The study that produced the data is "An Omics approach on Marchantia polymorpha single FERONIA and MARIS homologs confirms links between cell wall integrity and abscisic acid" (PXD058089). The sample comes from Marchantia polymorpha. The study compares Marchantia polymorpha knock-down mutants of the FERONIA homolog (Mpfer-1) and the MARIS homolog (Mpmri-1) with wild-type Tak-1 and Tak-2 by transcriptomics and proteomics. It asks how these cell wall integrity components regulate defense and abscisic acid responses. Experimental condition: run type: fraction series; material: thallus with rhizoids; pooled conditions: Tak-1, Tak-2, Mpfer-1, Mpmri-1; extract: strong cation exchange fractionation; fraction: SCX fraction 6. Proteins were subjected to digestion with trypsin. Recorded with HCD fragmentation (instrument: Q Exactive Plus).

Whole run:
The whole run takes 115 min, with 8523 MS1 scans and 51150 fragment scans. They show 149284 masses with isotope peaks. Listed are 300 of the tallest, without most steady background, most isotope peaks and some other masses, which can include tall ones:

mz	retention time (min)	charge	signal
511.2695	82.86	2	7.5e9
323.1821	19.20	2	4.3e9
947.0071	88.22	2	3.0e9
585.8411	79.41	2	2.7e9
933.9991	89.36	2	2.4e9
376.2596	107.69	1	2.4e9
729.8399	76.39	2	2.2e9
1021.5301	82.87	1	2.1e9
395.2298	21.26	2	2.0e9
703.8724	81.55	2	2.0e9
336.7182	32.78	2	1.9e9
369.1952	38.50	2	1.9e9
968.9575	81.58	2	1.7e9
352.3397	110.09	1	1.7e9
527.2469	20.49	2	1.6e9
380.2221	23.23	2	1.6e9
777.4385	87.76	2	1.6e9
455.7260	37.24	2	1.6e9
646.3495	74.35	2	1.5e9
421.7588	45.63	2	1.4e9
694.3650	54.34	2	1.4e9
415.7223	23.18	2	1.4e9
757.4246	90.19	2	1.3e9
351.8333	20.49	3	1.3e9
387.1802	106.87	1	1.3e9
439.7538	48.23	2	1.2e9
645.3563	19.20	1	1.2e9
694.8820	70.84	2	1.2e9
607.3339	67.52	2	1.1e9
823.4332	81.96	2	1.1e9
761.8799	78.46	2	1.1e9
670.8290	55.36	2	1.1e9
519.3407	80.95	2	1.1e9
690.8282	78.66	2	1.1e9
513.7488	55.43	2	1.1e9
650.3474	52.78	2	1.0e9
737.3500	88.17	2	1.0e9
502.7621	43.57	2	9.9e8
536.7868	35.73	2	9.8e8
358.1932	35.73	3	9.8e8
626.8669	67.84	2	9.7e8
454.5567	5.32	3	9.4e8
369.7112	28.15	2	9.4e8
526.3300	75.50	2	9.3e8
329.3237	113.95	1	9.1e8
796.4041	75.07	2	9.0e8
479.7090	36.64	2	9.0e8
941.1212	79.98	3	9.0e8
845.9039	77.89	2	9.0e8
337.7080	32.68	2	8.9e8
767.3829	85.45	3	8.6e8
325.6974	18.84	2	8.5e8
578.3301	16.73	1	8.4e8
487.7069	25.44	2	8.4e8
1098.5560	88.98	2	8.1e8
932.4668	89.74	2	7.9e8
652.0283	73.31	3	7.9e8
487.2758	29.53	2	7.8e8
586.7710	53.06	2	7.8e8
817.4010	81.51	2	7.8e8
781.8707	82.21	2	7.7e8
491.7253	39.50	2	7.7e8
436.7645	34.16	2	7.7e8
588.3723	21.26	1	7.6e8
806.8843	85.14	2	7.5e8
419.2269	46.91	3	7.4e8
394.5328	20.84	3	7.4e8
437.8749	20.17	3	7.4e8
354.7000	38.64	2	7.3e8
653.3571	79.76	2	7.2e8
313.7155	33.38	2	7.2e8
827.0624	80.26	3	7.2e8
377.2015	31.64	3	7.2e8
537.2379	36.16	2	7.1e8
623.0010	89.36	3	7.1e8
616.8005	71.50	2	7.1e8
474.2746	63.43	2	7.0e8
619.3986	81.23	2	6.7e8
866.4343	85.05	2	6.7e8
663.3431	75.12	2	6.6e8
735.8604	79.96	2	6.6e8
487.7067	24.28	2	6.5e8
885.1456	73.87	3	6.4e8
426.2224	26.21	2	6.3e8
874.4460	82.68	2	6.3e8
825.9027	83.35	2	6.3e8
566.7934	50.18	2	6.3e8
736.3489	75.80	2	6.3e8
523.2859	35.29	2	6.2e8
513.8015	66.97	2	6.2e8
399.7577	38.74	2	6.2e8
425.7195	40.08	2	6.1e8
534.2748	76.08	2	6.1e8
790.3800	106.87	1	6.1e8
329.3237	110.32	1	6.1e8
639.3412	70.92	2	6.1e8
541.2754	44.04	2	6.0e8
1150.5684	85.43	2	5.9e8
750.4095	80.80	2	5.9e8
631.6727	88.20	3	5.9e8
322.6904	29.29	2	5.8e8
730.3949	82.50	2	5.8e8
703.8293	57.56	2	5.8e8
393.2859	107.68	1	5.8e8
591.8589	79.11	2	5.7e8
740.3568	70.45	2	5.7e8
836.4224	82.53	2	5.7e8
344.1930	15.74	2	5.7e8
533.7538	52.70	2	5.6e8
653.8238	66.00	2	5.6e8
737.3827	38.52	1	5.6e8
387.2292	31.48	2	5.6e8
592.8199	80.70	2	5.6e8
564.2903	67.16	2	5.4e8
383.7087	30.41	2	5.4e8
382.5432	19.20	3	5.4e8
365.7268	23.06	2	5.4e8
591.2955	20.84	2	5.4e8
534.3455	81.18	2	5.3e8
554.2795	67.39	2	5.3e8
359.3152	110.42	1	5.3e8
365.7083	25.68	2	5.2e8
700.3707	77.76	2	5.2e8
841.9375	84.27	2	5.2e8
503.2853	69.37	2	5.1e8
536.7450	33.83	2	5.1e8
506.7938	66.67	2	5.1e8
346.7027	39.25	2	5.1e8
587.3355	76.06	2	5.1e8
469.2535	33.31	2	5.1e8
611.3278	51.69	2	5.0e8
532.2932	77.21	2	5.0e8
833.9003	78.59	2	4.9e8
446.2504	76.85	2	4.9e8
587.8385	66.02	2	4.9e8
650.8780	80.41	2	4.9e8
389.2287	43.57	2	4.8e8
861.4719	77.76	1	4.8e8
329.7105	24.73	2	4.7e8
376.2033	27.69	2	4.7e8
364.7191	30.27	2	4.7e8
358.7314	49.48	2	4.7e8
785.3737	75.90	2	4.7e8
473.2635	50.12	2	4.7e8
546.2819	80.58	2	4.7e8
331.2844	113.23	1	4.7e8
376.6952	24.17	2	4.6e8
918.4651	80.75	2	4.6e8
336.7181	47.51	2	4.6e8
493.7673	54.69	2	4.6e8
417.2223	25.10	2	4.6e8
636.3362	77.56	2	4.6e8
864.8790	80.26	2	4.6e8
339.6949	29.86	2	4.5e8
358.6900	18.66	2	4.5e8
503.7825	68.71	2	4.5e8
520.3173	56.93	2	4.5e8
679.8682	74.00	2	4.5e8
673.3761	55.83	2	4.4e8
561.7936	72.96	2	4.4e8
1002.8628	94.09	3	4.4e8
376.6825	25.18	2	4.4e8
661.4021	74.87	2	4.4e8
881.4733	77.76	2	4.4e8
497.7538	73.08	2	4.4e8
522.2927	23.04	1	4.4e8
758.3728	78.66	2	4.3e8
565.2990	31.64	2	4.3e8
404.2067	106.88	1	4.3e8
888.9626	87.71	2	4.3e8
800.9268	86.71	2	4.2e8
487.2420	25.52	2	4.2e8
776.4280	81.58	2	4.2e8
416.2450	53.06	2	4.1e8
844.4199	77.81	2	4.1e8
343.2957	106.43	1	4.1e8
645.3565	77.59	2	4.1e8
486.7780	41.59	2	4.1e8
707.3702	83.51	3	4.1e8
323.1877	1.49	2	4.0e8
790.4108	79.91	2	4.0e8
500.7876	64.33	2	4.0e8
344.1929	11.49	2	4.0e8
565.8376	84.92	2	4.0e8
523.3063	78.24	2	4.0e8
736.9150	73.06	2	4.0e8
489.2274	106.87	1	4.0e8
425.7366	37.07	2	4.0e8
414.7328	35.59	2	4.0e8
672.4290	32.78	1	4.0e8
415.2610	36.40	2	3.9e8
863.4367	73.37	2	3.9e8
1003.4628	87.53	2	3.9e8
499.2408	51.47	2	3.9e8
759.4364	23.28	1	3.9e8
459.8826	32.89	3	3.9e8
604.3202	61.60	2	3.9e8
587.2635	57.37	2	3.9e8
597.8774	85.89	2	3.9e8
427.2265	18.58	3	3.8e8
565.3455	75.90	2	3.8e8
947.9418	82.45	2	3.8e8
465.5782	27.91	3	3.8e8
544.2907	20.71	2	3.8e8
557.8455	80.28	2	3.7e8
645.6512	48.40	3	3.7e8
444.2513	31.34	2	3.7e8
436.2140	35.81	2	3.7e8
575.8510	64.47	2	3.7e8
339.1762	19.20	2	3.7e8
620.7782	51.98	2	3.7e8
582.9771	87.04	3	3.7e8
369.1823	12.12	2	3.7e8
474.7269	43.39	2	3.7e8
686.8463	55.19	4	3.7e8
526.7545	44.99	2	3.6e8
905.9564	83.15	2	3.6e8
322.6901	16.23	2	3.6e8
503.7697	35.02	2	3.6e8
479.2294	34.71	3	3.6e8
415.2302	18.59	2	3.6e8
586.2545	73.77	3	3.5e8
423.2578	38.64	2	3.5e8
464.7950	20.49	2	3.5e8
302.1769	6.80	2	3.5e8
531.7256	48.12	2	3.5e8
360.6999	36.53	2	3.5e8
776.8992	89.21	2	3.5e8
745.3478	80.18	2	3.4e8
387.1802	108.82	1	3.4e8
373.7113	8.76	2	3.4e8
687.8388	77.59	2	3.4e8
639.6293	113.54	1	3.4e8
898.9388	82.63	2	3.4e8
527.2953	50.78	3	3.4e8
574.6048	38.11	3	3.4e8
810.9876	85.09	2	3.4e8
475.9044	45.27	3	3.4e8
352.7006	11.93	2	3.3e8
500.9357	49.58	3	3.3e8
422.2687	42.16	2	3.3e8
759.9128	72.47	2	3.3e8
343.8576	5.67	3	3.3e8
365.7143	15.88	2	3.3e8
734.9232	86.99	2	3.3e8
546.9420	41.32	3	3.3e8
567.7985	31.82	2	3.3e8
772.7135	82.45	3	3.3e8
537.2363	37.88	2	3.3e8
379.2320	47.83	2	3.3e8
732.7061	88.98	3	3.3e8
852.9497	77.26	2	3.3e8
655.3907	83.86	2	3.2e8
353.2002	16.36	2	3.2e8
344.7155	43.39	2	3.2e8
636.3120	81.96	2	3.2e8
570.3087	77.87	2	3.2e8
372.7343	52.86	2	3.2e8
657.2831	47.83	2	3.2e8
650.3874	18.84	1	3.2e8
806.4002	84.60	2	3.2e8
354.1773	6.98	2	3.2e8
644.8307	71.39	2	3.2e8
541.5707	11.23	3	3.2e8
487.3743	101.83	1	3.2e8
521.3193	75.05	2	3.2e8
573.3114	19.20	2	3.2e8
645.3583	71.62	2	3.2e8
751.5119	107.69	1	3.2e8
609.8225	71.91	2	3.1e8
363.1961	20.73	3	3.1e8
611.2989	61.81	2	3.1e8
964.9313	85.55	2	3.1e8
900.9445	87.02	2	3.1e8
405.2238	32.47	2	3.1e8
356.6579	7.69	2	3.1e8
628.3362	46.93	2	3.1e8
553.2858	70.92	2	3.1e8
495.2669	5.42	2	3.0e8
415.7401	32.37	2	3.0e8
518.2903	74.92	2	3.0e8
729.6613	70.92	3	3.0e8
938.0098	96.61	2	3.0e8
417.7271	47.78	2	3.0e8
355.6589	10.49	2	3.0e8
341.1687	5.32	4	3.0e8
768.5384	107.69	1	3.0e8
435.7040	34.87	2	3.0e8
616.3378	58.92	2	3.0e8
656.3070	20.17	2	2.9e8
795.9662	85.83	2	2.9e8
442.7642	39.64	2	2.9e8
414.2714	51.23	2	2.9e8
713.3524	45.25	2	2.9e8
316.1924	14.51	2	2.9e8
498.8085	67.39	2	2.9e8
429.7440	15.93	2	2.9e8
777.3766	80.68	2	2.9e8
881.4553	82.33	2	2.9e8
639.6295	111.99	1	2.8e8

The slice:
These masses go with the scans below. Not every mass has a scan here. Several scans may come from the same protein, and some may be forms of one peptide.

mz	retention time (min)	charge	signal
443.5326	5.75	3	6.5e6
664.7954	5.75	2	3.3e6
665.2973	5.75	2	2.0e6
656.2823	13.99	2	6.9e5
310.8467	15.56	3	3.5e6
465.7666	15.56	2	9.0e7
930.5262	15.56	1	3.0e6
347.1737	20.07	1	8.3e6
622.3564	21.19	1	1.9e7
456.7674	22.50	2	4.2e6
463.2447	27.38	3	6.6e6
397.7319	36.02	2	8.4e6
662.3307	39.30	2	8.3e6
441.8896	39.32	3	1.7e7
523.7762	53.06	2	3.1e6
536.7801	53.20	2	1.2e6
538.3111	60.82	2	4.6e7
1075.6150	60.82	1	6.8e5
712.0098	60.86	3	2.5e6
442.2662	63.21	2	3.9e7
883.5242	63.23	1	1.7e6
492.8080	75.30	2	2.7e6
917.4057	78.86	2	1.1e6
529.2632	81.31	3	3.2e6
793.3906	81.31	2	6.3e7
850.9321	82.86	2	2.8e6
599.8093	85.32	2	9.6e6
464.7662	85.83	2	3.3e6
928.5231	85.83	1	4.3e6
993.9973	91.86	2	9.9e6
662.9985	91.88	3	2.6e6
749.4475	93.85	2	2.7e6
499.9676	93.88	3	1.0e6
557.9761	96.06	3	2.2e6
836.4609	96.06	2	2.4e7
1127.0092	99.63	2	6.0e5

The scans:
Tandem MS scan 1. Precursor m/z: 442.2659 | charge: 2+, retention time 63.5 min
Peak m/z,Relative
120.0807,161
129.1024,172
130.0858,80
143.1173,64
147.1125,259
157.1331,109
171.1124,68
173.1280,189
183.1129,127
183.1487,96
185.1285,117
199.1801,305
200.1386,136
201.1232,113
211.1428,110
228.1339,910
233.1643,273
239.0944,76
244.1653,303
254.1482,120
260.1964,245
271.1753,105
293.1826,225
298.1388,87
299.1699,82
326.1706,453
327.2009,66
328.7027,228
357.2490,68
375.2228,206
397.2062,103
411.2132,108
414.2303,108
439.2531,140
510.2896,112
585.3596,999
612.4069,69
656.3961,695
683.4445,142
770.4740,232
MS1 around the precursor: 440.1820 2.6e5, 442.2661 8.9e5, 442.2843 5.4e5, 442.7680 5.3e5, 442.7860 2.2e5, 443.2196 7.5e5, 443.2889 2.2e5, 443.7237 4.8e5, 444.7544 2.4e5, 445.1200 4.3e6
Suggested sequence: GGLAPIDLK
Confidence: confident, 99%
Peaks accounted for: y1-H2O at 129.1024; y1-NH3 at 130.0858; internal GL-CO at 143.1173; y1 at 147.1125; internal LA-CO at 157.1331; internal GL at 171.1124; internal PI-CO at 183.1487; internal LA at 185.1285; a3 at 200.1386; internal PI at 211.1428; b3 at 228.1339; y2 at 260.1964; a4 at 271.1753; y5^2+ at 293.1826; b4 at 299.1699; internal PID at 326.1706; y6^2+ at 328.7027; y3 at 375.2228; internal APID at 397.2062; internal PIDL at 439.2531; y5 at 585.3596; y6 at 656.3961

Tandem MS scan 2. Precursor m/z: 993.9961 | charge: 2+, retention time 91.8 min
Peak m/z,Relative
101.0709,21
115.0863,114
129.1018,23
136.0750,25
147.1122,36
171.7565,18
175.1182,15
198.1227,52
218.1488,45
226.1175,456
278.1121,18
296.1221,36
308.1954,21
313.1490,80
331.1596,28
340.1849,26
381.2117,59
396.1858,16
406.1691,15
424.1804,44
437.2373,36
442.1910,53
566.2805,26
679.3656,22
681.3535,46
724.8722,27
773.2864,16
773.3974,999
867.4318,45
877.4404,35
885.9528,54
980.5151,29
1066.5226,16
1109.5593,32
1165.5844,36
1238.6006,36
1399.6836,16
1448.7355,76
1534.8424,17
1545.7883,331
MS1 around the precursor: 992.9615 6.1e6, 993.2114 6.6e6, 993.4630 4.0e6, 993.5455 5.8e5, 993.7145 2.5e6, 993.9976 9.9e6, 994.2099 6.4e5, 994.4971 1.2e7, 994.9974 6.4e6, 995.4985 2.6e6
Suggested sequence: ESPQPPLEELWSNVYAK
Confidence: confident, 99%
Peaks accounted for: immonium Q at 101.0709; y1-H2O at 129.1018; immonium Y at 136.0750; y1 at 147.1122; internal PQ-CO at 198.1227; y2 at 218.1488; internal PQ at 226.1175; b3-H2O at 296.1221; internal PPL at 308.1954; internal SPQ at 313.1490; internal PLE at 340.1849; y3 at 381.2117; b4-H2O at 424.1804; internal PPLE at 437.2373; b4 at 442.1910; internal PPLEE at 566.2805; internal PPLEEL at 679.3656; y6 at 681.3535; y12^2+ at 724.8722; y13^2+ at 773.3974; y7 at 867.4318; y15-NH3^2+ at 877.4404; y15^2+ at 885.9528; y8 at 980.5151; y9 at 1109.5593; y10 at 1238.6006; y12 at 1448.7355; y13 at 1545.7883

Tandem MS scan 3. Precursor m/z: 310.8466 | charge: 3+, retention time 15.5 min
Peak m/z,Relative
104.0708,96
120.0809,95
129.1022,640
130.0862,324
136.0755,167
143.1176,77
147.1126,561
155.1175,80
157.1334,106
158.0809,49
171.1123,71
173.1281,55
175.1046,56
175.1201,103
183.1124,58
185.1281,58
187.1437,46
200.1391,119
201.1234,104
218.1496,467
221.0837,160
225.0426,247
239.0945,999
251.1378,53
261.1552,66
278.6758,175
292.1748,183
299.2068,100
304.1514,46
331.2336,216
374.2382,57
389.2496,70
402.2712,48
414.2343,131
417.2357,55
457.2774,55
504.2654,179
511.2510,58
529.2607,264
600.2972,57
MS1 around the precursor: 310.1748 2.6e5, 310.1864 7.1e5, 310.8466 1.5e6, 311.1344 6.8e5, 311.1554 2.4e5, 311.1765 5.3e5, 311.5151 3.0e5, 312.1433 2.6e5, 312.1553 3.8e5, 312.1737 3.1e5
Suggested sequence: KAVDDALAK
Confidence: confident, 99%
Peaks accounted for: y1-H2O at 129.1022; y1-NH3 at 130.0862; y1 at 147.1126; b2-NH3 at 183.1124; b2 at 200.1391; y2-NH3 at 201.1234; y2 at 218.1496; b3 at 299.2068; y3 at 331.2336; y4 at 402.2712; b4 at 414.2343; b5-H2O at 511.2510; b5 at 529.2607; b6 at 600.2972

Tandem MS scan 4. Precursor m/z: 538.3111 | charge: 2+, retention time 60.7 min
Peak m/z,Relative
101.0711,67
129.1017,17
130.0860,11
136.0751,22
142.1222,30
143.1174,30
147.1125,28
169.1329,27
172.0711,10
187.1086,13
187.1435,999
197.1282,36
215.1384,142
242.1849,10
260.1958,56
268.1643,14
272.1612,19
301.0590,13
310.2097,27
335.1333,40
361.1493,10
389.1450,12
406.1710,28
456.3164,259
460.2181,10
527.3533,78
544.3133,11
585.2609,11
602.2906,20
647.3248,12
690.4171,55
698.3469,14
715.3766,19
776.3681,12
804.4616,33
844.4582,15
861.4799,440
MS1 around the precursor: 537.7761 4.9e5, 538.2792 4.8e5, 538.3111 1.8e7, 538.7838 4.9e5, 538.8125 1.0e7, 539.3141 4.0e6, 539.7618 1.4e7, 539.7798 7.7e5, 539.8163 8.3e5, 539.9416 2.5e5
Suggested sequence: TIGNYAPVLK
Confidence: confident, 99%
Peaks accounted for: y1-H2O at 129.1017; y1-NH3 at 130.0860; immonium Y at 136.0751; y1 at 147.1125; internal GN at 172.0711; a2 at 187.1435; b2-H2O at 197.1282; b2 at 215.1384; y2-H2O at 242.1849; y2 at 260.1958; internal APV at 268.1643; b3 at 272.1612; internal PVL at 310.2097; internal GNY at 335.1333; internal GNYA at 406.1710; y4 at 456.3164; y5 at 527.3533; b6-H2O at 602.2906; y6 at 690.4171; y7 at 804.4616; y8-NH3 at 844.4582; y8 at 861.4799

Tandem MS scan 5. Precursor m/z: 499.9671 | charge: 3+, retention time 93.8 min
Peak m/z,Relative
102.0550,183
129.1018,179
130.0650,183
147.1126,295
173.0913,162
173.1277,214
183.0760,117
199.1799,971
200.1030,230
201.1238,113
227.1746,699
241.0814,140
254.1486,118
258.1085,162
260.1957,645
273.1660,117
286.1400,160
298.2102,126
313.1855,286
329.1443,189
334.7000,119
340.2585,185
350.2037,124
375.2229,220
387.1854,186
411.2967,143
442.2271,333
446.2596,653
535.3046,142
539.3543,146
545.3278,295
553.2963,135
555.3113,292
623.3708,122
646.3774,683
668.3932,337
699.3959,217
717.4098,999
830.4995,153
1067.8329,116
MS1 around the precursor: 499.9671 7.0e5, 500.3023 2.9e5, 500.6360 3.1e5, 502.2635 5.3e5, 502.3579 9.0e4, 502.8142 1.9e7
Suggested sequence: LLIAQEIATVADLK
Confidence: confident, 99%
Peaks accounted for: immonium E at 102.0550; y1-H2O at 129.1018; y1 at 147.1126; internal AT at 173.0913; internal TV-CO at 173.1277; a2 at 199.1799; internal AQ at 200.1030; internal TV at 201.1238; b2 at 227.1746; internal QE at 258.1085; y2 at 260.1957; y5^2+ at 273.1660; internal VAD at 286.1400; internal LIA at 298.2102; internal IAQ at 313.1855; internal AQE at 329.1443; b3 at 340.2585; y7-H2O^2+ at 350.2037; y3 at 375.2229; internal TVAD at 387.1854; b4 at 411.2967; internal IAQE at 442.2271; y4 at 446.2596; b5 at 539.3543; y5 at 545.3278; y6 at 646.3774; b6 at 668.3932; y7-H2O at 699.3959; y7 at 717.4098; y8 at 830.4995

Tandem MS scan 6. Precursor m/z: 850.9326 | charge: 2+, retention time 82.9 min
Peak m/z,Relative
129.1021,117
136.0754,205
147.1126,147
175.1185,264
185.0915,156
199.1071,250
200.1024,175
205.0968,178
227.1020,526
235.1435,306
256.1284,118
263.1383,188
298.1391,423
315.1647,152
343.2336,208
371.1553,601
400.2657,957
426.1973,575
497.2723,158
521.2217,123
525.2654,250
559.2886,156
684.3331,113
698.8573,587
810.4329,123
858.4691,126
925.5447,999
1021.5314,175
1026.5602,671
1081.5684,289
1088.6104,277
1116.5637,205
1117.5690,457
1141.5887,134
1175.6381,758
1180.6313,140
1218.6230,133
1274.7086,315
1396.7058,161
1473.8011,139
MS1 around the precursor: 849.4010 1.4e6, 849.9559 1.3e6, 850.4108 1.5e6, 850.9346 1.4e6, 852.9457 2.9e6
Suggested sequence: YVEEVSSC(+57.02)NIFIIK
Confidence: fairly confident, 90%
Peaks accounted for: y1-H2O at 129.1021; immonium Y at 136.0754; y1 at 147.1126; a2 at 235.1435; b2 at 263.1383; b4 at 521.2217; y9 at 1081.5684; y10 at 1180.6313

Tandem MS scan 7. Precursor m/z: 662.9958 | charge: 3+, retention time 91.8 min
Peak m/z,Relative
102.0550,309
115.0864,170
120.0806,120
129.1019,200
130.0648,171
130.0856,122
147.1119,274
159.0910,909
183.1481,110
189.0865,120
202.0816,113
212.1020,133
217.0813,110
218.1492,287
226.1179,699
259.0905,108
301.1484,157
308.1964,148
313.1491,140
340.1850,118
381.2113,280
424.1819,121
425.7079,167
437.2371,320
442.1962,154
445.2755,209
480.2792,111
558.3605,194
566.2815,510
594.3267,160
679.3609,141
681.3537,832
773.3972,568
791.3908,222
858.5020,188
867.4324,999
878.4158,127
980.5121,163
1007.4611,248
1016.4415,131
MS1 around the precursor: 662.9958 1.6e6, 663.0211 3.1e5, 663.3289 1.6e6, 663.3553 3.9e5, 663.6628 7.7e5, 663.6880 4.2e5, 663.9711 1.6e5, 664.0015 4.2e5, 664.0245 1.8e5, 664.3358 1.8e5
The same neutral mass as scan 2, in a different charge state and at about the same time. The peaks in common include scan 2's b4, y1, y2, y3, y6, y7, y8 and y13^2+.
Suggested sequence: ESPQPPLEELWSNVYAK
Confidence: confident, 99%
Peaks accounted for: a1 at 102.0550; y1-H2O at 129.1019; y1-NH3 at 130.0856; y1 at 147.1119; immonium W at 159.0910; a2 at 189.0865; internal SN at 202.0816; b2 at 217.0813; y2 at 218.1492; internal PQ at 226.1179; internal EE at 259.0905; internal SNV at 301.1484; internal PPL at 308.1964; internal SPQ at 313.1491; internal PLE at 340.1850; y3 at 381.2113; b4-H2O at 424.1819; y7-NH3^2+ at 425.7079; internal PPLE at 437.2371; b4 at 442.1962; y4 at 480.2792; internal PPLEE at 566.2815; y5 at 594.3267; internal PPLEEL at 679.3609; y6 at 681.3537; y13^2+ at 773.3972; y7 at 867.4324; b8 at 878.4158; y8 at 980.5121; b9 at 1007.4611
Further peaks fit a co-eluting peptide: EKQDDALTDLSNVLGQLK/3 at m/z 663.02, with y4 at 445.2755; y5 at 558.3605; y8 at 858.5020; b9 at 1016.4415

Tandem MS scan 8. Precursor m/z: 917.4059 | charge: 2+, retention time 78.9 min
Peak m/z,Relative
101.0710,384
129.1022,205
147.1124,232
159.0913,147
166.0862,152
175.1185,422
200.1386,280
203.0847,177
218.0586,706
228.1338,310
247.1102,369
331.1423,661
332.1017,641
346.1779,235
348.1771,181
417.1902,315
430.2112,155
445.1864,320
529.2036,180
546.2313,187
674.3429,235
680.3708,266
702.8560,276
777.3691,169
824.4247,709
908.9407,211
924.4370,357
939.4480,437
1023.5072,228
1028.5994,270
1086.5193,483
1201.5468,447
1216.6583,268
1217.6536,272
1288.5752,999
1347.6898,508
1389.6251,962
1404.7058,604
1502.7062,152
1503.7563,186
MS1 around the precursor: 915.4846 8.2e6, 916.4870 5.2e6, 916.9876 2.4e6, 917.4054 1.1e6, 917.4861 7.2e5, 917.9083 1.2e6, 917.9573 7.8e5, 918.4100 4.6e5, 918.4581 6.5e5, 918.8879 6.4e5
Suggested sequence: GC(+57.02)NLTSDFDGSGSTFIR
Confidence: confident, 99%
Peaks accounted for: y1 at 175.1185; internal NL-CO at 200.1386; b2 at 218.0586; internal NL at 228.1338; b3 at 332.1017; a4 at 417.1902; b4 at 445.1864; b5-NH3 at 529.2036; b5 at 546.2313; y6 at 680.3708; y8 at 824.4247; y9 at 939.4480; y10 at 1086.5193; y11 at 1201.5468; y12 at 1288.5752; y13 at 1389.6251; y14 at 1502.7062

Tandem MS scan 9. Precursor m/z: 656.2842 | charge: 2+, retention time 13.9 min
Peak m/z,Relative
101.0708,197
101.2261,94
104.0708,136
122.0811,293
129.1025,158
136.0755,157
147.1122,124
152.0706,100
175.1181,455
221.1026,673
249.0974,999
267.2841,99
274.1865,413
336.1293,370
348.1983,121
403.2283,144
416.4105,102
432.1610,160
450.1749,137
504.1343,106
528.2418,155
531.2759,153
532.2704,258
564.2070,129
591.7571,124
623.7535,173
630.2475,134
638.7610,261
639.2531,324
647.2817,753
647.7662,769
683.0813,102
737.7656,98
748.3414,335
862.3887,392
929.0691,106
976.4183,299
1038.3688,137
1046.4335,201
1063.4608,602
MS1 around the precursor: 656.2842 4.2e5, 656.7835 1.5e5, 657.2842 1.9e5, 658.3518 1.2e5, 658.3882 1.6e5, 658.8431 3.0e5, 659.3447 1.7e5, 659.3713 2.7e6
Suggested sequence: (-17.03)-QHSNNTDEEVR
Confidence: confident, 99%
Peaks accounted for: immonium Q at 101.0708; y1 at 175.1181; a2 at 221.1026; b2 at 249.0974; y2 at 274.1865; b3 at 336.1293; y3 at 403.2283; b4-H2O at 432.1610; b4 at 450.1749; y4 at 532.2704; y10-H2O^2+ at 591.7571; parent-NH3^2+ at 647.7662; y6 at 748.3414; y7 at 862.3887; b9 at 1038.3688; y9-NH3 at 1046.4335; y9 at 1063.4608

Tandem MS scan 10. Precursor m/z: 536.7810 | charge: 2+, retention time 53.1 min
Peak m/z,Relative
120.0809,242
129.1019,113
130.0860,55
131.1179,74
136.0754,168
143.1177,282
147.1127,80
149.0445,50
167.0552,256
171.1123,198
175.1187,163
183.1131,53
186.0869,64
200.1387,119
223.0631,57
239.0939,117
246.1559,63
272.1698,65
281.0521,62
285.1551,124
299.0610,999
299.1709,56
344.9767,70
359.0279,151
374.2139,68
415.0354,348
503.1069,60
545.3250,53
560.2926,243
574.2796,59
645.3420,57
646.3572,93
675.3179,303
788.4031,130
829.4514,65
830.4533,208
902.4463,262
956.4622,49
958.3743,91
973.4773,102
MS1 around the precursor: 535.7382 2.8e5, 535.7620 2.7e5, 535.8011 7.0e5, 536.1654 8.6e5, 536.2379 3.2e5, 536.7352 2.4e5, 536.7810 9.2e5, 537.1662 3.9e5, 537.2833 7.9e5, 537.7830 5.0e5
Suggested sequence: VANLDWQAR
Confidence: confident, 99%
Peaks accounted for: a2 at 143.1177; b2 at 171.1123; y1 at 175.1187; y2 at 246.1559; b3 at 285.1551; internal ANL at 299.1709; y3 at 374.2139; y4 at 560.2926; y5 at 675.3179; y6 at 788.4031; y7 at 902.4463; y8-NH3 at 956.4622; y8 at 973.4773

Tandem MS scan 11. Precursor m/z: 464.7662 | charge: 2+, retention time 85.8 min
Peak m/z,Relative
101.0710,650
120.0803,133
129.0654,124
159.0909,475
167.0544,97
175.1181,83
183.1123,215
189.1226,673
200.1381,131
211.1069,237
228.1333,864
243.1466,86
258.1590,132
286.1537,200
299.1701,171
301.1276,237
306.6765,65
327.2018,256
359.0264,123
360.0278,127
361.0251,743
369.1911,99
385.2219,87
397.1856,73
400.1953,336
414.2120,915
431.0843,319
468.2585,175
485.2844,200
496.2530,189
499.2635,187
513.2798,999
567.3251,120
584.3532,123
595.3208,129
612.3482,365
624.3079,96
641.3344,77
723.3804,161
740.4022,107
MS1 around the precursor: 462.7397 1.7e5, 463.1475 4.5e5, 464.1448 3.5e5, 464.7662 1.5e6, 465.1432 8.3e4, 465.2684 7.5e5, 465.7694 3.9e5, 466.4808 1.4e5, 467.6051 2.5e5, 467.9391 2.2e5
Suggested sequence: LNWVVQVA
Confidence: confident, 99%
Peaks accounted for: immonium Q at 101.0710; immonium W at 159.0909; y2 at 189.1226; a2 at 200.1381; b2-NH3 at 211.1069; b2 at 228.1333; internal WV-CO at 258.1590; internal WV at 286.1537; y3-H2O at 299.1701; internal NW at 301.1276; internal VVQ at 327.2018; internal WVV at 385.2219; b3-NH3 at 397.1856; internal NWV at 400.1953; b3 at 414.2120; a4 at 485.2844; b4-NH3 at 496.2530; internal NWVV at 499.2635; b4 at 513.2798; a5 at 584.3532; b5-NH3 at 595.3208; b5 at 612.3482; b6-NH3 at 723.3804; b6 at 740.4022

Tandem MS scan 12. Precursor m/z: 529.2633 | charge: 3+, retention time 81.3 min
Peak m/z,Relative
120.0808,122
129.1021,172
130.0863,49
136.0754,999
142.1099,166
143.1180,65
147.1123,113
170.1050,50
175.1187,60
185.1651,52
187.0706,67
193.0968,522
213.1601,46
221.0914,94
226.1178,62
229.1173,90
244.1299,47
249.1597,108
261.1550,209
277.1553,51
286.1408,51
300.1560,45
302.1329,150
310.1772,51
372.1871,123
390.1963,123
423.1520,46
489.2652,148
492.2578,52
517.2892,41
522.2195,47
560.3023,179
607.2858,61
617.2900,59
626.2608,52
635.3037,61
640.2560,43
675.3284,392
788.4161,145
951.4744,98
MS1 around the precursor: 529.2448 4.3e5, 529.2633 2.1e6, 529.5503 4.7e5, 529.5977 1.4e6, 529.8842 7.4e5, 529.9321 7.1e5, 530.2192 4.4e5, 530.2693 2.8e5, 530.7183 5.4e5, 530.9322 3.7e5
Suggested sequence: GYSDVLYLDAVENK
Confidence: confident, 99%
Peaks accounted for: y1-H2O at 129.1021; y1-NH3 at 130.0863; immonium Y at 136.0754; y1 at 147.1123; internal VL-CO at 185.1651; internal DA at 187.0706; a2 at 193.0968; internal VL at 213.1601; b2 at 221.0914; internal LD at 229.1173; y2-NH3 at 244.1299; internal LY-CO at 249.1597; y2 at 261.1550; internal LY at 277.1553; internal DAV at 286.1408; internal LDA at 300.1560; internal SDV at 302.1329; y3-H2O at 372.1871; y3 at 390.1963; b4 at 423.1520; y4 at 489.2652; b5 at 522.2195; y5 at 560.3023; b6-H2O at 617.2900; b6 at 635.3037; y6 at 675.3284; y7 at 788.4161; y8 at 951.4744

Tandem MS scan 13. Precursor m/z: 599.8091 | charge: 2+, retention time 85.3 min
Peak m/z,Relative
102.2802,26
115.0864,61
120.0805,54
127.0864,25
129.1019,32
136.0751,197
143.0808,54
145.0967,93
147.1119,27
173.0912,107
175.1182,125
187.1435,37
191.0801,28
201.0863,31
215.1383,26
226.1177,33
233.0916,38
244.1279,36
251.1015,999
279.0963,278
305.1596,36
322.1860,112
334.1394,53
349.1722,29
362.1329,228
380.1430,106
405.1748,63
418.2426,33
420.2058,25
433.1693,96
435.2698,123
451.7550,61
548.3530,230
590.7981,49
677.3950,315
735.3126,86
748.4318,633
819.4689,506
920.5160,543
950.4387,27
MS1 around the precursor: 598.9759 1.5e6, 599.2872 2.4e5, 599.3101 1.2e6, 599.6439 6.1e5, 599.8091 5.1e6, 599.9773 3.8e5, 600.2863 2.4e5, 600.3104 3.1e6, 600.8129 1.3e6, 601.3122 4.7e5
Suggested sequence: DYTAAEILFR
Confidence: confident, 99%
Peaks accounted for: internal AA-CO at 115.0864; immonium F at 120.0805; immonium Y at 136.0751; internal AA at 143.0808; internal TA-CO at 145.0967; internal TA at 173.0912; y1 at 175.1182; internal AE at 201.0863; internal TAA-H2O at 226.1177; internal TAA at 244.1279; a2 at 251.1015; b2 at 279.0963; y2-NH3 at 305.1596; y2 at 322.1860; b3-H2O at 362.1329; b3 at 380.1430; y3-NH3 at 418.2426; b4-H2O at 433.1693; y3 at 435.2698; y8-H2O^2+ at 451.7550; y4 at 548.3530; parent-H2O^2+ at 590.7981; y5 at 677.3950; y6 at 748.4318; y7 at 819.4689; y8 at 920.5160

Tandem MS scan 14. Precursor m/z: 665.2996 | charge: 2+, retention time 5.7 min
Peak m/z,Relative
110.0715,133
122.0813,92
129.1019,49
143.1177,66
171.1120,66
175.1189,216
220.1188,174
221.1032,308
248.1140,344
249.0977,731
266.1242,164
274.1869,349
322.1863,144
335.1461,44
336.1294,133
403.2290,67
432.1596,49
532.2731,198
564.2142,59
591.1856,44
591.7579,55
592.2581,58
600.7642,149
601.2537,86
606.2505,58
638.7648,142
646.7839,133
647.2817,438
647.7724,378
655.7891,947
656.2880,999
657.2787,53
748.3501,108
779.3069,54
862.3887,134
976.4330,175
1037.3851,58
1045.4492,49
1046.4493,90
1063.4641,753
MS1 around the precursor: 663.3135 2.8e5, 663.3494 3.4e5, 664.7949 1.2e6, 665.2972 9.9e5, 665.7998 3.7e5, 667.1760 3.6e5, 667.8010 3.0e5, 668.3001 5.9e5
Suggested sequence: QHSNNTDEEVR as its M+1 isotope
Confidence: confident, 99%
Peaks accounted for: immonium H at 110.0715; y1 at 175.1189; b2-H2O at 248.1140; b2-NH3 at 249.0977; b2 at 266.1242; y2 at 274.1869; b3-H2O at 335.1461; b3-NH3 at 336.1294; y3 at 403.2290; y4 at 532.2731; b5-NH3 at 564.2142; y10-H2O^2+ at 591.7579; y10-H2O^2+ isotope at 592.2581; y10^2+ at 600.7642; parent-H2O^2+ at 655.7891; parent-H2O^2+ isotope at 656.2880; y6 at 748.3501; b7-H2O at 779.3069; y7 at 862.3887; y8 at 976.4330; b9-H2O at 1037.3851; y9-H2O at 1045.4492; y9-H2O isotope at 1046.4493; y9 at 1063.4641

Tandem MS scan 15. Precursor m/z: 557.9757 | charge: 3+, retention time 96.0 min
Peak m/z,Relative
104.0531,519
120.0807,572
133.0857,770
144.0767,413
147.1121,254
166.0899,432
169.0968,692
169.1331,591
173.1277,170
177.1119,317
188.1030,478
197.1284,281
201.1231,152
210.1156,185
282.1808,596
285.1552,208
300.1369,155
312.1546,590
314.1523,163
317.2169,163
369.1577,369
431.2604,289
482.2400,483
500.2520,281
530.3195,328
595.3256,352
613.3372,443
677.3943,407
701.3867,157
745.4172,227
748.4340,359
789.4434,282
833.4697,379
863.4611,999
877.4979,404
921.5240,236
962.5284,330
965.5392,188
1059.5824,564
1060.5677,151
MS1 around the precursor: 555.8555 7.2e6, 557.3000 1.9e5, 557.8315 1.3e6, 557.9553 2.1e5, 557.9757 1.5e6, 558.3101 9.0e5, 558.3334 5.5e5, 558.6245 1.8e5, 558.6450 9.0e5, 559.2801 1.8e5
Suggested sequence: LSMPALPVDAFVNAVK
Confidence: confident, 99%
Peaks accounted for: immonium M at 104.0531; immonium F at 120.0807; y1 at 147.1121; internal PA at 169.0968; internal PV-CO at 169.1331; a2 at 173.1277; internal PV at 197.1284; b2 at 201.1231; internal PAL at 282.1808; internal VNA at 285.1552; internal MPA at 300.1369; internal PVD at 312.1546; b3-H2O at 314.1523; y3 at 317.2169; y4 at 431.2604; b5-H2O at 482.2400; b5 at 500.2520; b6-H2O at 595.3256; b6 at 613.3372; y6 at 677.3943; y7 at 748.4340; y8 at 863.4611; y9 at 962.5284; y10 at 1059.5824

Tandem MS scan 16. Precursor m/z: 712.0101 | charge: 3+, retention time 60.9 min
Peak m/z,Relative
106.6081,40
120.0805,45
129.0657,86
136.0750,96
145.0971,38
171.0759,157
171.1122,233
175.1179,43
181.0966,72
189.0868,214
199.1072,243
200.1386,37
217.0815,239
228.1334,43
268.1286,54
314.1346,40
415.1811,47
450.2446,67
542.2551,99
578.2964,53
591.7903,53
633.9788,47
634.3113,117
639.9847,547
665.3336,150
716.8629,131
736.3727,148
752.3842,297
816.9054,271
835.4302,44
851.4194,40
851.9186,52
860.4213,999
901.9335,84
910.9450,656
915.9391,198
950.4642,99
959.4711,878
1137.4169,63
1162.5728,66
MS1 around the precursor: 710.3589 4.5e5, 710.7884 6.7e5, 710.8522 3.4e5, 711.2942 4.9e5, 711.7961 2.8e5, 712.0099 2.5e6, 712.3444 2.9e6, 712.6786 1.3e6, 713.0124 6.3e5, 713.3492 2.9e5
Suggested sequence: TDPTSEANRPTEVASQAFGR
Confidence: confident, 99%
Peaks accounted for: immonium F at 120.0805; internal VA at 171.1122; y1 at 175.1179; internal PT-H2O at 181.0966; a2 at 189.0868; internal PT at 199.1072; b2 at 217.0815; b3 at 314.1346; b4 at 415.1811; y4 at 450.2446; y5 at 578.2964; y18^3+ at 639.9847; y6 at 665.3336; y13^2+ at 716.8629; y7 at 736.3727; y14^2+ at 752.3842; y15^2+ at 816.9054; y16-H2O^2+ at 851.4194; y16-H2O^2+ isotope at 851.9186; y16^2+ at 860.4213; y17-H2O^2+ at 901.9335; y17^2+ at 910.9450; y18-H2O^2+ at 950.4642; y18^2+ at 959.4711; y11 at 1162.5728

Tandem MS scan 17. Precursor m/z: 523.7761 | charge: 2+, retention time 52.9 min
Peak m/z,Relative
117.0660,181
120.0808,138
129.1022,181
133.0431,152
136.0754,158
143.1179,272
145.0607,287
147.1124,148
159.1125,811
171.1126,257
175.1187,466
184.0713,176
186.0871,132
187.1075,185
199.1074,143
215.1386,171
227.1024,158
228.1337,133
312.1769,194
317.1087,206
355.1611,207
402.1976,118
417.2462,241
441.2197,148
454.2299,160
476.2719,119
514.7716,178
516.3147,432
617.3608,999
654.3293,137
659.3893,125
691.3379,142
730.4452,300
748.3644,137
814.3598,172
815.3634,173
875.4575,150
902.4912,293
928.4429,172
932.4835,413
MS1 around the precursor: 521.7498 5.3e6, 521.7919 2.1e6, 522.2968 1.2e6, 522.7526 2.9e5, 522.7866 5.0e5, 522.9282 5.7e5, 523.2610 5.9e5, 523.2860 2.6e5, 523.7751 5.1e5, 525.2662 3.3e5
Suggested sequence: GSGDLTVLER
Confidence: confident, 99%
Peaks accounted for: a2 at 117.0660; b2 at 145.0607; y1 at 175.1187; b3-H2O at 184.0713; internal LT at 215.1386; b4 at 317.1087; y3 at 417.2462; parent-H2O^2+ at 514.7716; y4 at 516.3147; y5 at 617.3608; y6 at 730.4452; y8 at 902.4912

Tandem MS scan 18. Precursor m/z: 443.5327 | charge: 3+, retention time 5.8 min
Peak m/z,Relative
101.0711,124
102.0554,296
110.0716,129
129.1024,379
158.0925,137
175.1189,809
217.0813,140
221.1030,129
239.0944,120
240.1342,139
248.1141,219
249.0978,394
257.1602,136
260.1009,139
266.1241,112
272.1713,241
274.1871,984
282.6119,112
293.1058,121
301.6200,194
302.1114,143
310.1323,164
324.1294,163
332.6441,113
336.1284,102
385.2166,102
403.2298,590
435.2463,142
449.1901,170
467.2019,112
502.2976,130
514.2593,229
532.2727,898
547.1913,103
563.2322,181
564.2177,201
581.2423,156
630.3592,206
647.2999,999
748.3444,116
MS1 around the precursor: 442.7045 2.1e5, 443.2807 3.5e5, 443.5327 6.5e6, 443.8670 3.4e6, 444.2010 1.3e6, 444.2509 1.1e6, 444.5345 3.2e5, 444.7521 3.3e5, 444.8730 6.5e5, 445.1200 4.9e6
Against scan 9, this peptide measures about 17.02 Da heavier. The peaks in common include that scan's y1, y2, y3, y4 and y6. Moved by the same mass: scan 9's b2 to 266.1241, b4 to 467.2019.
Suggested sequence: QHSNNTDEEVR
Confidence: confident, 99%
Peaks accounted for: a1 at 101.0711; immonium E at 102.0554; immonium H at 110.0716; y1-NH3 at 158.0925; y1 at 175.1189; internal TD at 217.0813; b2-H2O at 248.1141; b2-NH3 at 249.0978; y2-NH3 at 257.1602; b2 at 266.1241; y2 at 274.1871; b5-NH3^2+ at 282.6119; b6-H2O^2+ at 332.6441; b3-NH3 at 336.1284; y3-H2O at 385.2166; y3 at 403.2298; b4-H2O at 449.1901; b4 at 467.2019; y4-H2O at 514.2593; y4 at 532.2727; b5-H2O at 563.2322; b5-NH3 at 564.2177; b5 at 581.2423; y5 at 647.2999; y6 at 748.3444

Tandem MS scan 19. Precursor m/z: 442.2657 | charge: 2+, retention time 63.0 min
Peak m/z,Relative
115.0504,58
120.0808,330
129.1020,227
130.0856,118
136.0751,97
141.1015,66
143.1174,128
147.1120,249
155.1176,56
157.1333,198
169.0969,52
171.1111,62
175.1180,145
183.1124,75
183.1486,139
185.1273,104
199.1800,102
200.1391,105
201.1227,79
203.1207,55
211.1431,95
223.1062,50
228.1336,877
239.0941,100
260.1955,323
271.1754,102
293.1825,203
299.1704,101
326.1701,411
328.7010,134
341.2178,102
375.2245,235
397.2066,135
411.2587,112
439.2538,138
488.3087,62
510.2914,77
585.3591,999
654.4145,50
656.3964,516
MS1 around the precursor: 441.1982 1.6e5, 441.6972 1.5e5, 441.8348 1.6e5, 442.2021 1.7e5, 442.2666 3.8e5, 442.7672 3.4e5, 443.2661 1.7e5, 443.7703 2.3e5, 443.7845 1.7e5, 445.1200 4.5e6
The same precursor as scan 1. Shared peaks include that scan's b4, y1, y2, y3, y5, y5^2+, y6 and y6^2+.
Suggested sequence: GGLAPIDLK
Confidence: confident, 99%
Peaks accounted for: b2 at 115.0504; y1-H2O at 129.1020; y1-NH3 at 130.0856; internal AP-CO at 141.1015; internal GL-CO at 143.1174; y1 at 147.1120; internal LA-CO at 157.1333; internal AP at 169.0969; internal GL at 171.1111; internal PI-CO at 183.1486; internal LA at 185.1273; a3 at 200.1391; internal PI at 211.1431; b3 at 228.1336; y2 at 260.1955; a4 at 271.1754; y5^2+ at 293.1825; b4 at 299.1704; internal PID at 326.1701; y6^2+ at 328.7010; y3 at 375.2245; internal APID at 397.2066; internal PIDL at 439.2538; y4 at 488.3087; y5 at 585.3591; y6 at 656.3964

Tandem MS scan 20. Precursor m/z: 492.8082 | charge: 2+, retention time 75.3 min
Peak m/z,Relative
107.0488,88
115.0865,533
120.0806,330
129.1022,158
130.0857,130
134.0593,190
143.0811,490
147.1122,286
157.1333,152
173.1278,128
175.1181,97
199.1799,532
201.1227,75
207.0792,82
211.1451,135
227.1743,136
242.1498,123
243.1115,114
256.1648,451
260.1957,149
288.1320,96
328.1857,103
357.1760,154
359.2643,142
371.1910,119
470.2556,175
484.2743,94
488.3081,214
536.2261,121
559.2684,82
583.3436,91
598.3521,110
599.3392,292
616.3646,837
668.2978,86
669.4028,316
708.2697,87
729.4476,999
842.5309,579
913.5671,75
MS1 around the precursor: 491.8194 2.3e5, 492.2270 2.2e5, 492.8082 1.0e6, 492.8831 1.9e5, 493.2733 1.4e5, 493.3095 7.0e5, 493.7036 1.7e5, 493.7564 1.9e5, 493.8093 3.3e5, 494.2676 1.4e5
Suggested sequence: AALLLQDLK
Confidence: fairly confident, 85%
Close rivals: AALLQLDLK - doubtful, 10%
Peaks accounted for (best match): a2 at 115.0865; y1-H2O at 129.1022; y1-NH3 at 130.0857; b2 at 143.0811; y1 at 147.1122; internal LL-CO at 199.1799; internal LL at 227.1743; internal LQ at 242.1498; b3 at 256.1648; y2 at 260.1957; internal LQD at 357.1760; internal LLQD at 470.2556; y5-H2O at 598.3521; y5-NH3 at 599.3392; y5 at 616.3646; y6 at 729.4476; y7 at 842.5309; y8 at 913.5671

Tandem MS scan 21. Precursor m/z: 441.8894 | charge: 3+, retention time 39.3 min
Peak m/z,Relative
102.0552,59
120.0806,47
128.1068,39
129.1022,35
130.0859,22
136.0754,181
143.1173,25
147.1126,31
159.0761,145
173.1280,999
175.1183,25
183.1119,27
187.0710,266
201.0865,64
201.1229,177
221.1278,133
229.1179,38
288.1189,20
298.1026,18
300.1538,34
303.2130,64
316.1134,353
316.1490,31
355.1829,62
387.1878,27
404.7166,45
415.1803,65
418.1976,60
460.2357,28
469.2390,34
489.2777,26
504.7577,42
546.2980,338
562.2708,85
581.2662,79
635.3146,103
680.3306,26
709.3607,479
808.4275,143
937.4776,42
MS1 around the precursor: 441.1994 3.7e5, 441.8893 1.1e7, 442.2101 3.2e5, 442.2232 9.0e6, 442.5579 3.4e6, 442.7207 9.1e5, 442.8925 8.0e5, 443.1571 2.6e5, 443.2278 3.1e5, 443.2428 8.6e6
Suggested sequence: SLDAEVYGADRK
Confidence: confident, 99%
Peaks accounted for: immonium E at 102.0552; y1-H2O at 129.1022; y1-NH3 at 130.0859; immonium Y at 136.0754; y1 at 147.1126; internal DA-CO at 159.0761; a2 at 173.1280; b2-H2O at 183.1119; internal DA at 187.0710; internal AE at 201.0865; b2 at 201.1229; internal LD at 229.1179; internal DAE-H2O at 298.1026; internal LDA at 300.1538; y2 at 303.2130; internal DAE at 316.1134; b3 at 316.1490; y6^2+ at 355.1829; b4 at 387.1878; y7^2+ at 404.7166; internal DAEV at 415.1803; y8-H2O^2+ at 460.2357; y8^2+ at 469.2390; y4 at 489.2777; y9^2+ at 504.7577; y5 at 546.2980; y10^2+ at 562.2708; y6 at 709.3607; y7 at 808.4275; y8 at 937.4776

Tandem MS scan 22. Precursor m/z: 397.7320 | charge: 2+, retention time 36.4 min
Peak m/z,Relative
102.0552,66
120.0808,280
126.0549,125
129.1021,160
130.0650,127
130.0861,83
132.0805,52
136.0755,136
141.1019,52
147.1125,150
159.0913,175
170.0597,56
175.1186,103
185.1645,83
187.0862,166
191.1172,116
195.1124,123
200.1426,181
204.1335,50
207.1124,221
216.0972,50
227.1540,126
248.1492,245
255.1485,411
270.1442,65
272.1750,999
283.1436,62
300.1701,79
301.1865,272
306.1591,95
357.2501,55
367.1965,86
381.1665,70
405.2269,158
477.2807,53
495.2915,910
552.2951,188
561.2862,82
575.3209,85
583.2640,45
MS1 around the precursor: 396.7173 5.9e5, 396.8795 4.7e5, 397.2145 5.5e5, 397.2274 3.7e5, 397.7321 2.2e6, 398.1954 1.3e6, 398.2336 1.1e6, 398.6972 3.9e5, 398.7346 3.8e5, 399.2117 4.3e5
Suggested sequence: WIPPPGK
Confidence: fairly confident, 95%
Peaks accounted for: y1-H2O at 129.1021; y1-NH3 at 130.0861; y1 at 147.1125; immonium W at 159.0913; internal PP at 195.1124; y2 at 204.1335; y5^2+ at 248.1492; a2 at 272.1750; b2 at 300.1701; y3 at 301.1865; y5 at 495.2915

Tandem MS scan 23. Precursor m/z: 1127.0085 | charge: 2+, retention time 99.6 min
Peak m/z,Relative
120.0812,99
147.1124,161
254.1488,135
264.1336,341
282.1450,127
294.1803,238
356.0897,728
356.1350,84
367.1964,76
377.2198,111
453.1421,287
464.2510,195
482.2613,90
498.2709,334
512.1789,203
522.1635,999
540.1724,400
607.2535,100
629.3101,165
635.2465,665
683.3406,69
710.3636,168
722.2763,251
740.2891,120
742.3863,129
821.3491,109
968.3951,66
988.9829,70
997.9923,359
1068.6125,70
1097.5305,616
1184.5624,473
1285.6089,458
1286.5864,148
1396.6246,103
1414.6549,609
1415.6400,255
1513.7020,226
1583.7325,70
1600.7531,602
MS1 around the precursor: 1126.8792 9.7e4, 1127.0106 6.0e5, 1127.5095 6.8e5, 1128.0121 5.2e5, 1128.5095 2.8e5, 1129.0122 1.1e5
Suggested sequence: C(+39.99)DPPSLSVETSPEELMGFFK
Confidence: leaning, 75%
Close rivals: something else - doubtful, 25%
Peaks accounted for: immonium F at 120.0812; y1 at 147.1124; internal PPS-H2O at 264.1336; internal PPS at 282.1450; y2 at 294.1803; b3 at 356.0897; b4 at 453.1421; internal PPSLS at 482.2613; y4 at 498.2709; a5 at 512.1789; b5-H2O at 522.1635; b5 at 540.1724; y5 at 629.3101; b6-H2O at 635.2465; b7-H2O at 722.2763; b7 at 740.2891; y6 at 742.3863; b8-H2O at 821.3491; b9 at 968.3951; y18-H2O^2+ at 988.9829; y18^2+ at 997.9923; y9 at 1097.5305; y10 at 1184.5624; y11 at 1285.6089; y12 at 1414.6549; y14-NH3 at 1583.7325; y14 at 1600.7531

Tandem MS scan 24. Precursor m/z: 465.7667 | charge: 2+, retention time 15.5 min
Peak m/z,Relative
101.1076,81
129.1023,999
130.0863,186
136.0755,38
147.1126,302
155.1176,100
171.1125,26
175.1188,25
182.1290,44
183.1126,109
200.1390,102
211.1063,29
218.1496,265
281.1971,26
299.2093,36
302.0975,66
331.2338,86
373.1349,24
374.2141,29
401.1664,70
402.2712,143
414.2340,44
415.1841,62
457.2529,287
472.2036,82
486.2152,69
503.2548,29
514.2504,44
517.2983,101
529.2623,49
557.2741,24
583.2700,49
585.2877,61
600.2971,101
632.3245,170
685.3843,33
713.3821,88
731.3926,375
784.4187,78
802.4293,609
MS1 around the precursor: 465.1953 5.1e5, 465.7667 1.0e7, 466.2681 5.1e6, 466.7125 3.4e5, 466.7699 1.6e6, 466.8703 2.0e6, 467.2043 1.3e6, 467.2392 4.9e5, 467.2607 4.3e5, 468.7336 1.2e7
The same neutral mass as scan 3, at another charge and at about the same time. Recurring here: scan 3's b3, b4, b5, b6, y1, y2, y3 and y4.
Suggested sequence: KAVDDALAK
Confidence: confident, 99%
Peaks accounted for: a1 at 101.1076; y1-H2O at 129.1023; y1-NH3 at 130.0863; y1 at 147.1126; internal AV at 171.1125; b2-H2O at 182.1290; b2-NH3 at 183.1126; b2 at 200.1390; y2 at 218.1496; b3-H2O at 281.1971; b3 at 299.2093; internal DDA at 302.0975; y3 at 331.2338; internal AVDD at 401.1664; y4 at 402.2712; b4 at 414.2340; internal DDAL at 415.1841; parent-NH3^2+ at 457.2529; y5 at 517.2983; b5 at 529.2623; b6-NH3 at 583.2700; b6 at 600.2971; y6 at 632.3245; a7 at 685.3843; b7 at 713.3821; y7 at 731.3926; b8 at 784.4187; y8 at 802.4293

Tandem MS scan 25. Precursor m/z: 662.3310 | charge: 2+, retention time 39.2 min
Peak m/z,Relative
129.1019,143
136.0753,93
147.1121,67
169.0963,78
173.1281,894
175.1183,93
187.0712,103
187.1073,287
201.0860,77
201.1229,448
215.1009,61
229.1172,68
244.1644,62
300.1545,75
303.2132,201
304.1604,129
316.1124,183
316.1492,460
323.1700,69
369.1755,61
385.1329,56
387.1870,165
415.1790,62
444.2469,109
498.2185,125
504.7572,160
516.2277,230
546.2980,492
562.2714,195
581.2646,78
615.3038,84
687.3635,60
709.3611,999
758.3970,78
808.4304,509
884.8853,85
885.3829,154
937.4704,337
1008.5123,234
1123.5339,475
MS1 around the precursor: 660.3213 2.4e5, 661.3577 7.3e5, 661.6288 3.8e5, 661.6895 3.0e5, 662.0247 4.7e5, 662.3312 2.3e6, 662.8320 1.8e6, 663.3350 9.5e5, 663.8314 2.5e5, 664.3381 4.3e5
Same neutral mass as scan 21, in a different charge state and at about the same time. The peaks in common include scan 21's y1, y2, y5, y6, y7, y8, y9^2+ and y10^2+.
Suggested sequence: SLDAEVYGADRK
Confidence: confident, 99%
Peaks accounted for: y1-H2O at 129.1019; immonium Y at 136.0753; y1 at 147.1121; a2 at 173.1281; internal DA at 187.0712; internal AE at 201.0860; b2 at 201.1229; internal LD at 229.1172; internal LDA at 300.1545; y2 at 303.2132; internal DAE at 316.1124; b3 at 316.1492; b4-H2O at 369.1755; b4 at 387.1870; internal DAEV at 415.1790; b5-H2O at 498.2185; y9^2+ at 504.7572; b5 at 516.2277; y5 at 546.2980; y10^2+ at 562.2714; y6 at 709.3611; y7 at 808.4304; y8 at 937.4704; y9 at 1008.5123; y10 at 1123.5339

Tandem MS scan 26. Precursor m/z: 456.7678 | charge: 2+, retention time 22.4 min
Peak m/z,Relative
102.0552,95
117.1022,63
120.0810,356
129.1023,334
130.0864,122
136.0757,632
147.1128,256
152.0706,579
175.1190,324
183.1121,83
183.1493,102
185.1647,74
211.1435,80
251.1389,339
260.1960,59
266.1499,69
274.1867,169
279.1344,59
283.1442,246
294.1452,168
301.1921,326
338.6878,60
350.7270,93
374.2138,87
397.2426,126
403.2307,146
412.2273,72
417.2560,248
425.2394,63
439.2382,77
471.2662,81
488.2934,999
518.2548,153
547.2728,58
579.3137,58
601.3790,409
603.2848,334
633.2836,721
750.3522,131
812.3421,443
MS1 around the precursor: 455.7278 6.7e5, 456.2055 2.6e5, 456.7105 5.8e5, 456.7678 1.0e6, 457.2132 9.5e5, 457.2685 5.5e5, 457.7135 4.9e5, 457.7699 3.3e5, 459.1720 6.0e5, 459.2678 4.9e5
Suggested sequence: (-17.03)-QTVIANKR
Confidence: confident, 99%
Peaks accounted for: y1 at 175.1190; b3-H2O at 294.1452; y5^2+ at 301.1921; y6^2+ at 350.7270; a4 at 397.2426; y3 at 417.2560; b4 at 425.2394; y4-NH3 at 471.2662; y4 at 488.2934; y5 at 601.3790

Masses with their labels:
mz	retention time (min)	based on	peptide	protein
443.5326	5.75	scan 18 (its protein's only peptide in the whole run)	QHSNNTDEEVR	Uncharacterized protein (A0A176VQA4) (rests on one peptide)
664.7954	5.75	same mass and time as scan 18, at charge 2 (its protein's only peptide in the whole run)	QHSNNTDEEVR	Uncharacterized protein (A0A176VQA4) (rests on one peptide)
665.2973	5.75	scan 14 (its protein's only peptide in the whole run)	QHSNNTDEEVR as its M+1 isotope	Uncharacterized protein (A0A176VQA4) (rests on one peptide)
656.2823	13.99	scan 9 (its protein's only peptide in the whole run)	(-17.03)-QHSNNTDEEVR	Uncharacterized protein (A0A176VQA4) (rests on one peptide)
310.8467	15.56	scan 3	KAVDDALAK	Pyruvate dehydrogenase E1 component subunit alpha (A0A176VEE8)
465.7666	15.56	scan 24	KAVDDALAK	Pyruvate dehydrogenase E1 component subunit alpha (A0A176VEE8)
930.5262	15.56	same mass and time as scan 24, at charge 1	KAVDDALAK	Pyruvate dehydrogenase E1 component subunit alpha (A0A176VEE8)
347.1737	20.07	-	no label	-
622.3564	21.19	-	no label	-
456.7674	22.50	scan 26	(-17.03)-QTVIANKR	Branched-chain-amino-acid aminotransferase (A0A176VQ00)
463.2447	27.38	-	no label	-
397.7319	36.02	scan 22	WIPPPGK	Branched-chain-amino-acid aminotransferase (A0A176VQ00)
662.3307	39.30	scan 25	SLDAEVYGADRK	Pyruvate dehydrogenase E1 component subunit alpha (A0A176VEE8)
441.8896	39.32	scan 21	SLDAEVYGADRK	Pyruvate dehydrogenase E1 component subunit alpha (A0A176VEE8)
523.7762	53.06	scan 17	GSGDLTVLER	TLDc domain-containing protein (A0A176VIX8)
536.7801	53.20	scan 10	VANLDWQAR	Alpha-type protein kinase domain-containing protein (A0A176VWR4)
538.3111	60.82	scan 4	TIGNYAPVLK	Branched-chain-amino-acid aminotransferase (A0A176VQ00)
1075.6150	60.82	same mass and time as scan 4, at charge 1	TIGNYAPVLK	Branched-chain-amino-acid aminotransferase (A0A176VQ00)
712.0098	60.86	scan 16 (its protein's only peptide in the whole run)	TDPTSEANRPTEVASQAFGR	Rab3-GAP regulatory subunit N-terminal domain-containing protein (A0A176W4F2) (rests on one peptide)
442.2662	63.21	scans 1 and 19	GGLAPIDLK	Branched-chain-amino-acid aminotransferase (A0A176VQ00)
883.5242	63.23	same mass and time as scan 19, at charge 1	GGLAPIDLK	Branched-chain-amino-acid aminotransferase (A0A176VQ00)
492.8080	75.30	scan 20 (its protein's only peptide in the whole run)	AALLLQDLK	Mon2/Sec7/BIG1-like dimerisation and cyclophilin-binding domain-containing protein (A0A176VU35) (rests on one peptide)
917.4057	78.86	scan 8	GC(+57.02)NLTSDFDGSGSTFIR	Alpha-type protein kinase domain-containing protein (A0A176VWR4)
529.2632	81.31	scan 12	GYSDVLYLDAVENK	Branched-chain-amino-acid aminotransferase (A0A176VQ00)
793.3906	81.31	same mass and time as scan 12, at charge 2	GYSDVLYLDAVENK	Branched-chain-amino-acid aminotransferase (A0A176VQ00)
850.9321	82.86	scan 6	YVEEVSSC(+57.02)NIFIIK	Branched-chain-amino-acid aminotransferase (A0A176VQ00)
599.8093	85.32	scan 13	DYTAAEILFR	TLDc domain-containing protein (A0A176VIX8)
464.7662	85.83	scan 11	LNWVVQVA	Branched-chain-amino-acid aminotransferase (A0A176VQ00)
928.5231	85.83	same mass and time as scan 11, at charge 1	LNWVVQVA	Branched-chain-amino-acid aminotransferase (A0A176VQ00)
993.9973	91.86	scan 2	ESPQPPLEELWSNVYAK	Pyruvate dehydrogenase E1 component subunit alpha (A0A176VEE8)
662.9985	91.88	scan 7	ESPQPPLEELWSNVYAK	Pyruvate dehydrogenase E1 component subunit alpha (A0A176VEE8)
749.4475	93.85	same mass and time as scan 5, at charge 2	LLIAQEIATVADLK	Pyruvate dehydrogenase E1 component subunit alpha (A0A176VEE8)
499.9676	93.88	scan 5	LLIAQEIATVADLK	Pyruvate dehydrogenase E1 component subunit alpha (A0A176VEE8)
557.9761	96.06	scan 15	LSMPALPVDAFVNAVK	Branched-chain-amino-acid aminotransferase (A0A176VQ00)
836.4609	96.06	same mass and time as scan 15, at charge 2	LSMPALPVDAFVNAVK	Branched-chain-amino-acid aminotransferase (A0A176VQ00)
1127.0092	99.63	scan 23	C(+39.99)DPPSLSVETSPEELMGFFK (uncertain)	Pyruvate dehydrogenase E1 component subunit alpha (A0A176VEE8), if the peptide is right

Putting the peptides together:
- Scans 1, 4, 6, 11, 12, 15, 19, 22 and 26: 8 peptides of Branched-chain-amino-acid aminotransferase (AXG93_3719s1140, A0A176VQ00). These scans cover residues 189-219, 258-266, 284-293, 302-329 and 430-437 of its 437 residues.
- Scans 2, 3, 5, 7, 21, 24 and 25: 4 peptides of Pyruvate dehydrogenase E1 component subunit alpha (AXG93_2556s1140, A0A176VEE8). These scans cover residues 334-347, 355-363 and 366-394 of its 428 residues. Scan 23 may belong here too.
- Scans 8 and 10: 2 peptides of Alpha-type protein kinase domain-containing protein (AXG93_1420s1030, A0A176VWR4). These scans cover residues 150-166 and 190-198 of its 1987 residues.
- Scans 13 and 17: 2 peptides of TLDc domain-containing protein (AXG93_1130s1380, A0A176VIX8). These scans cover residues 23-32 and 317-326 of its 573 residues.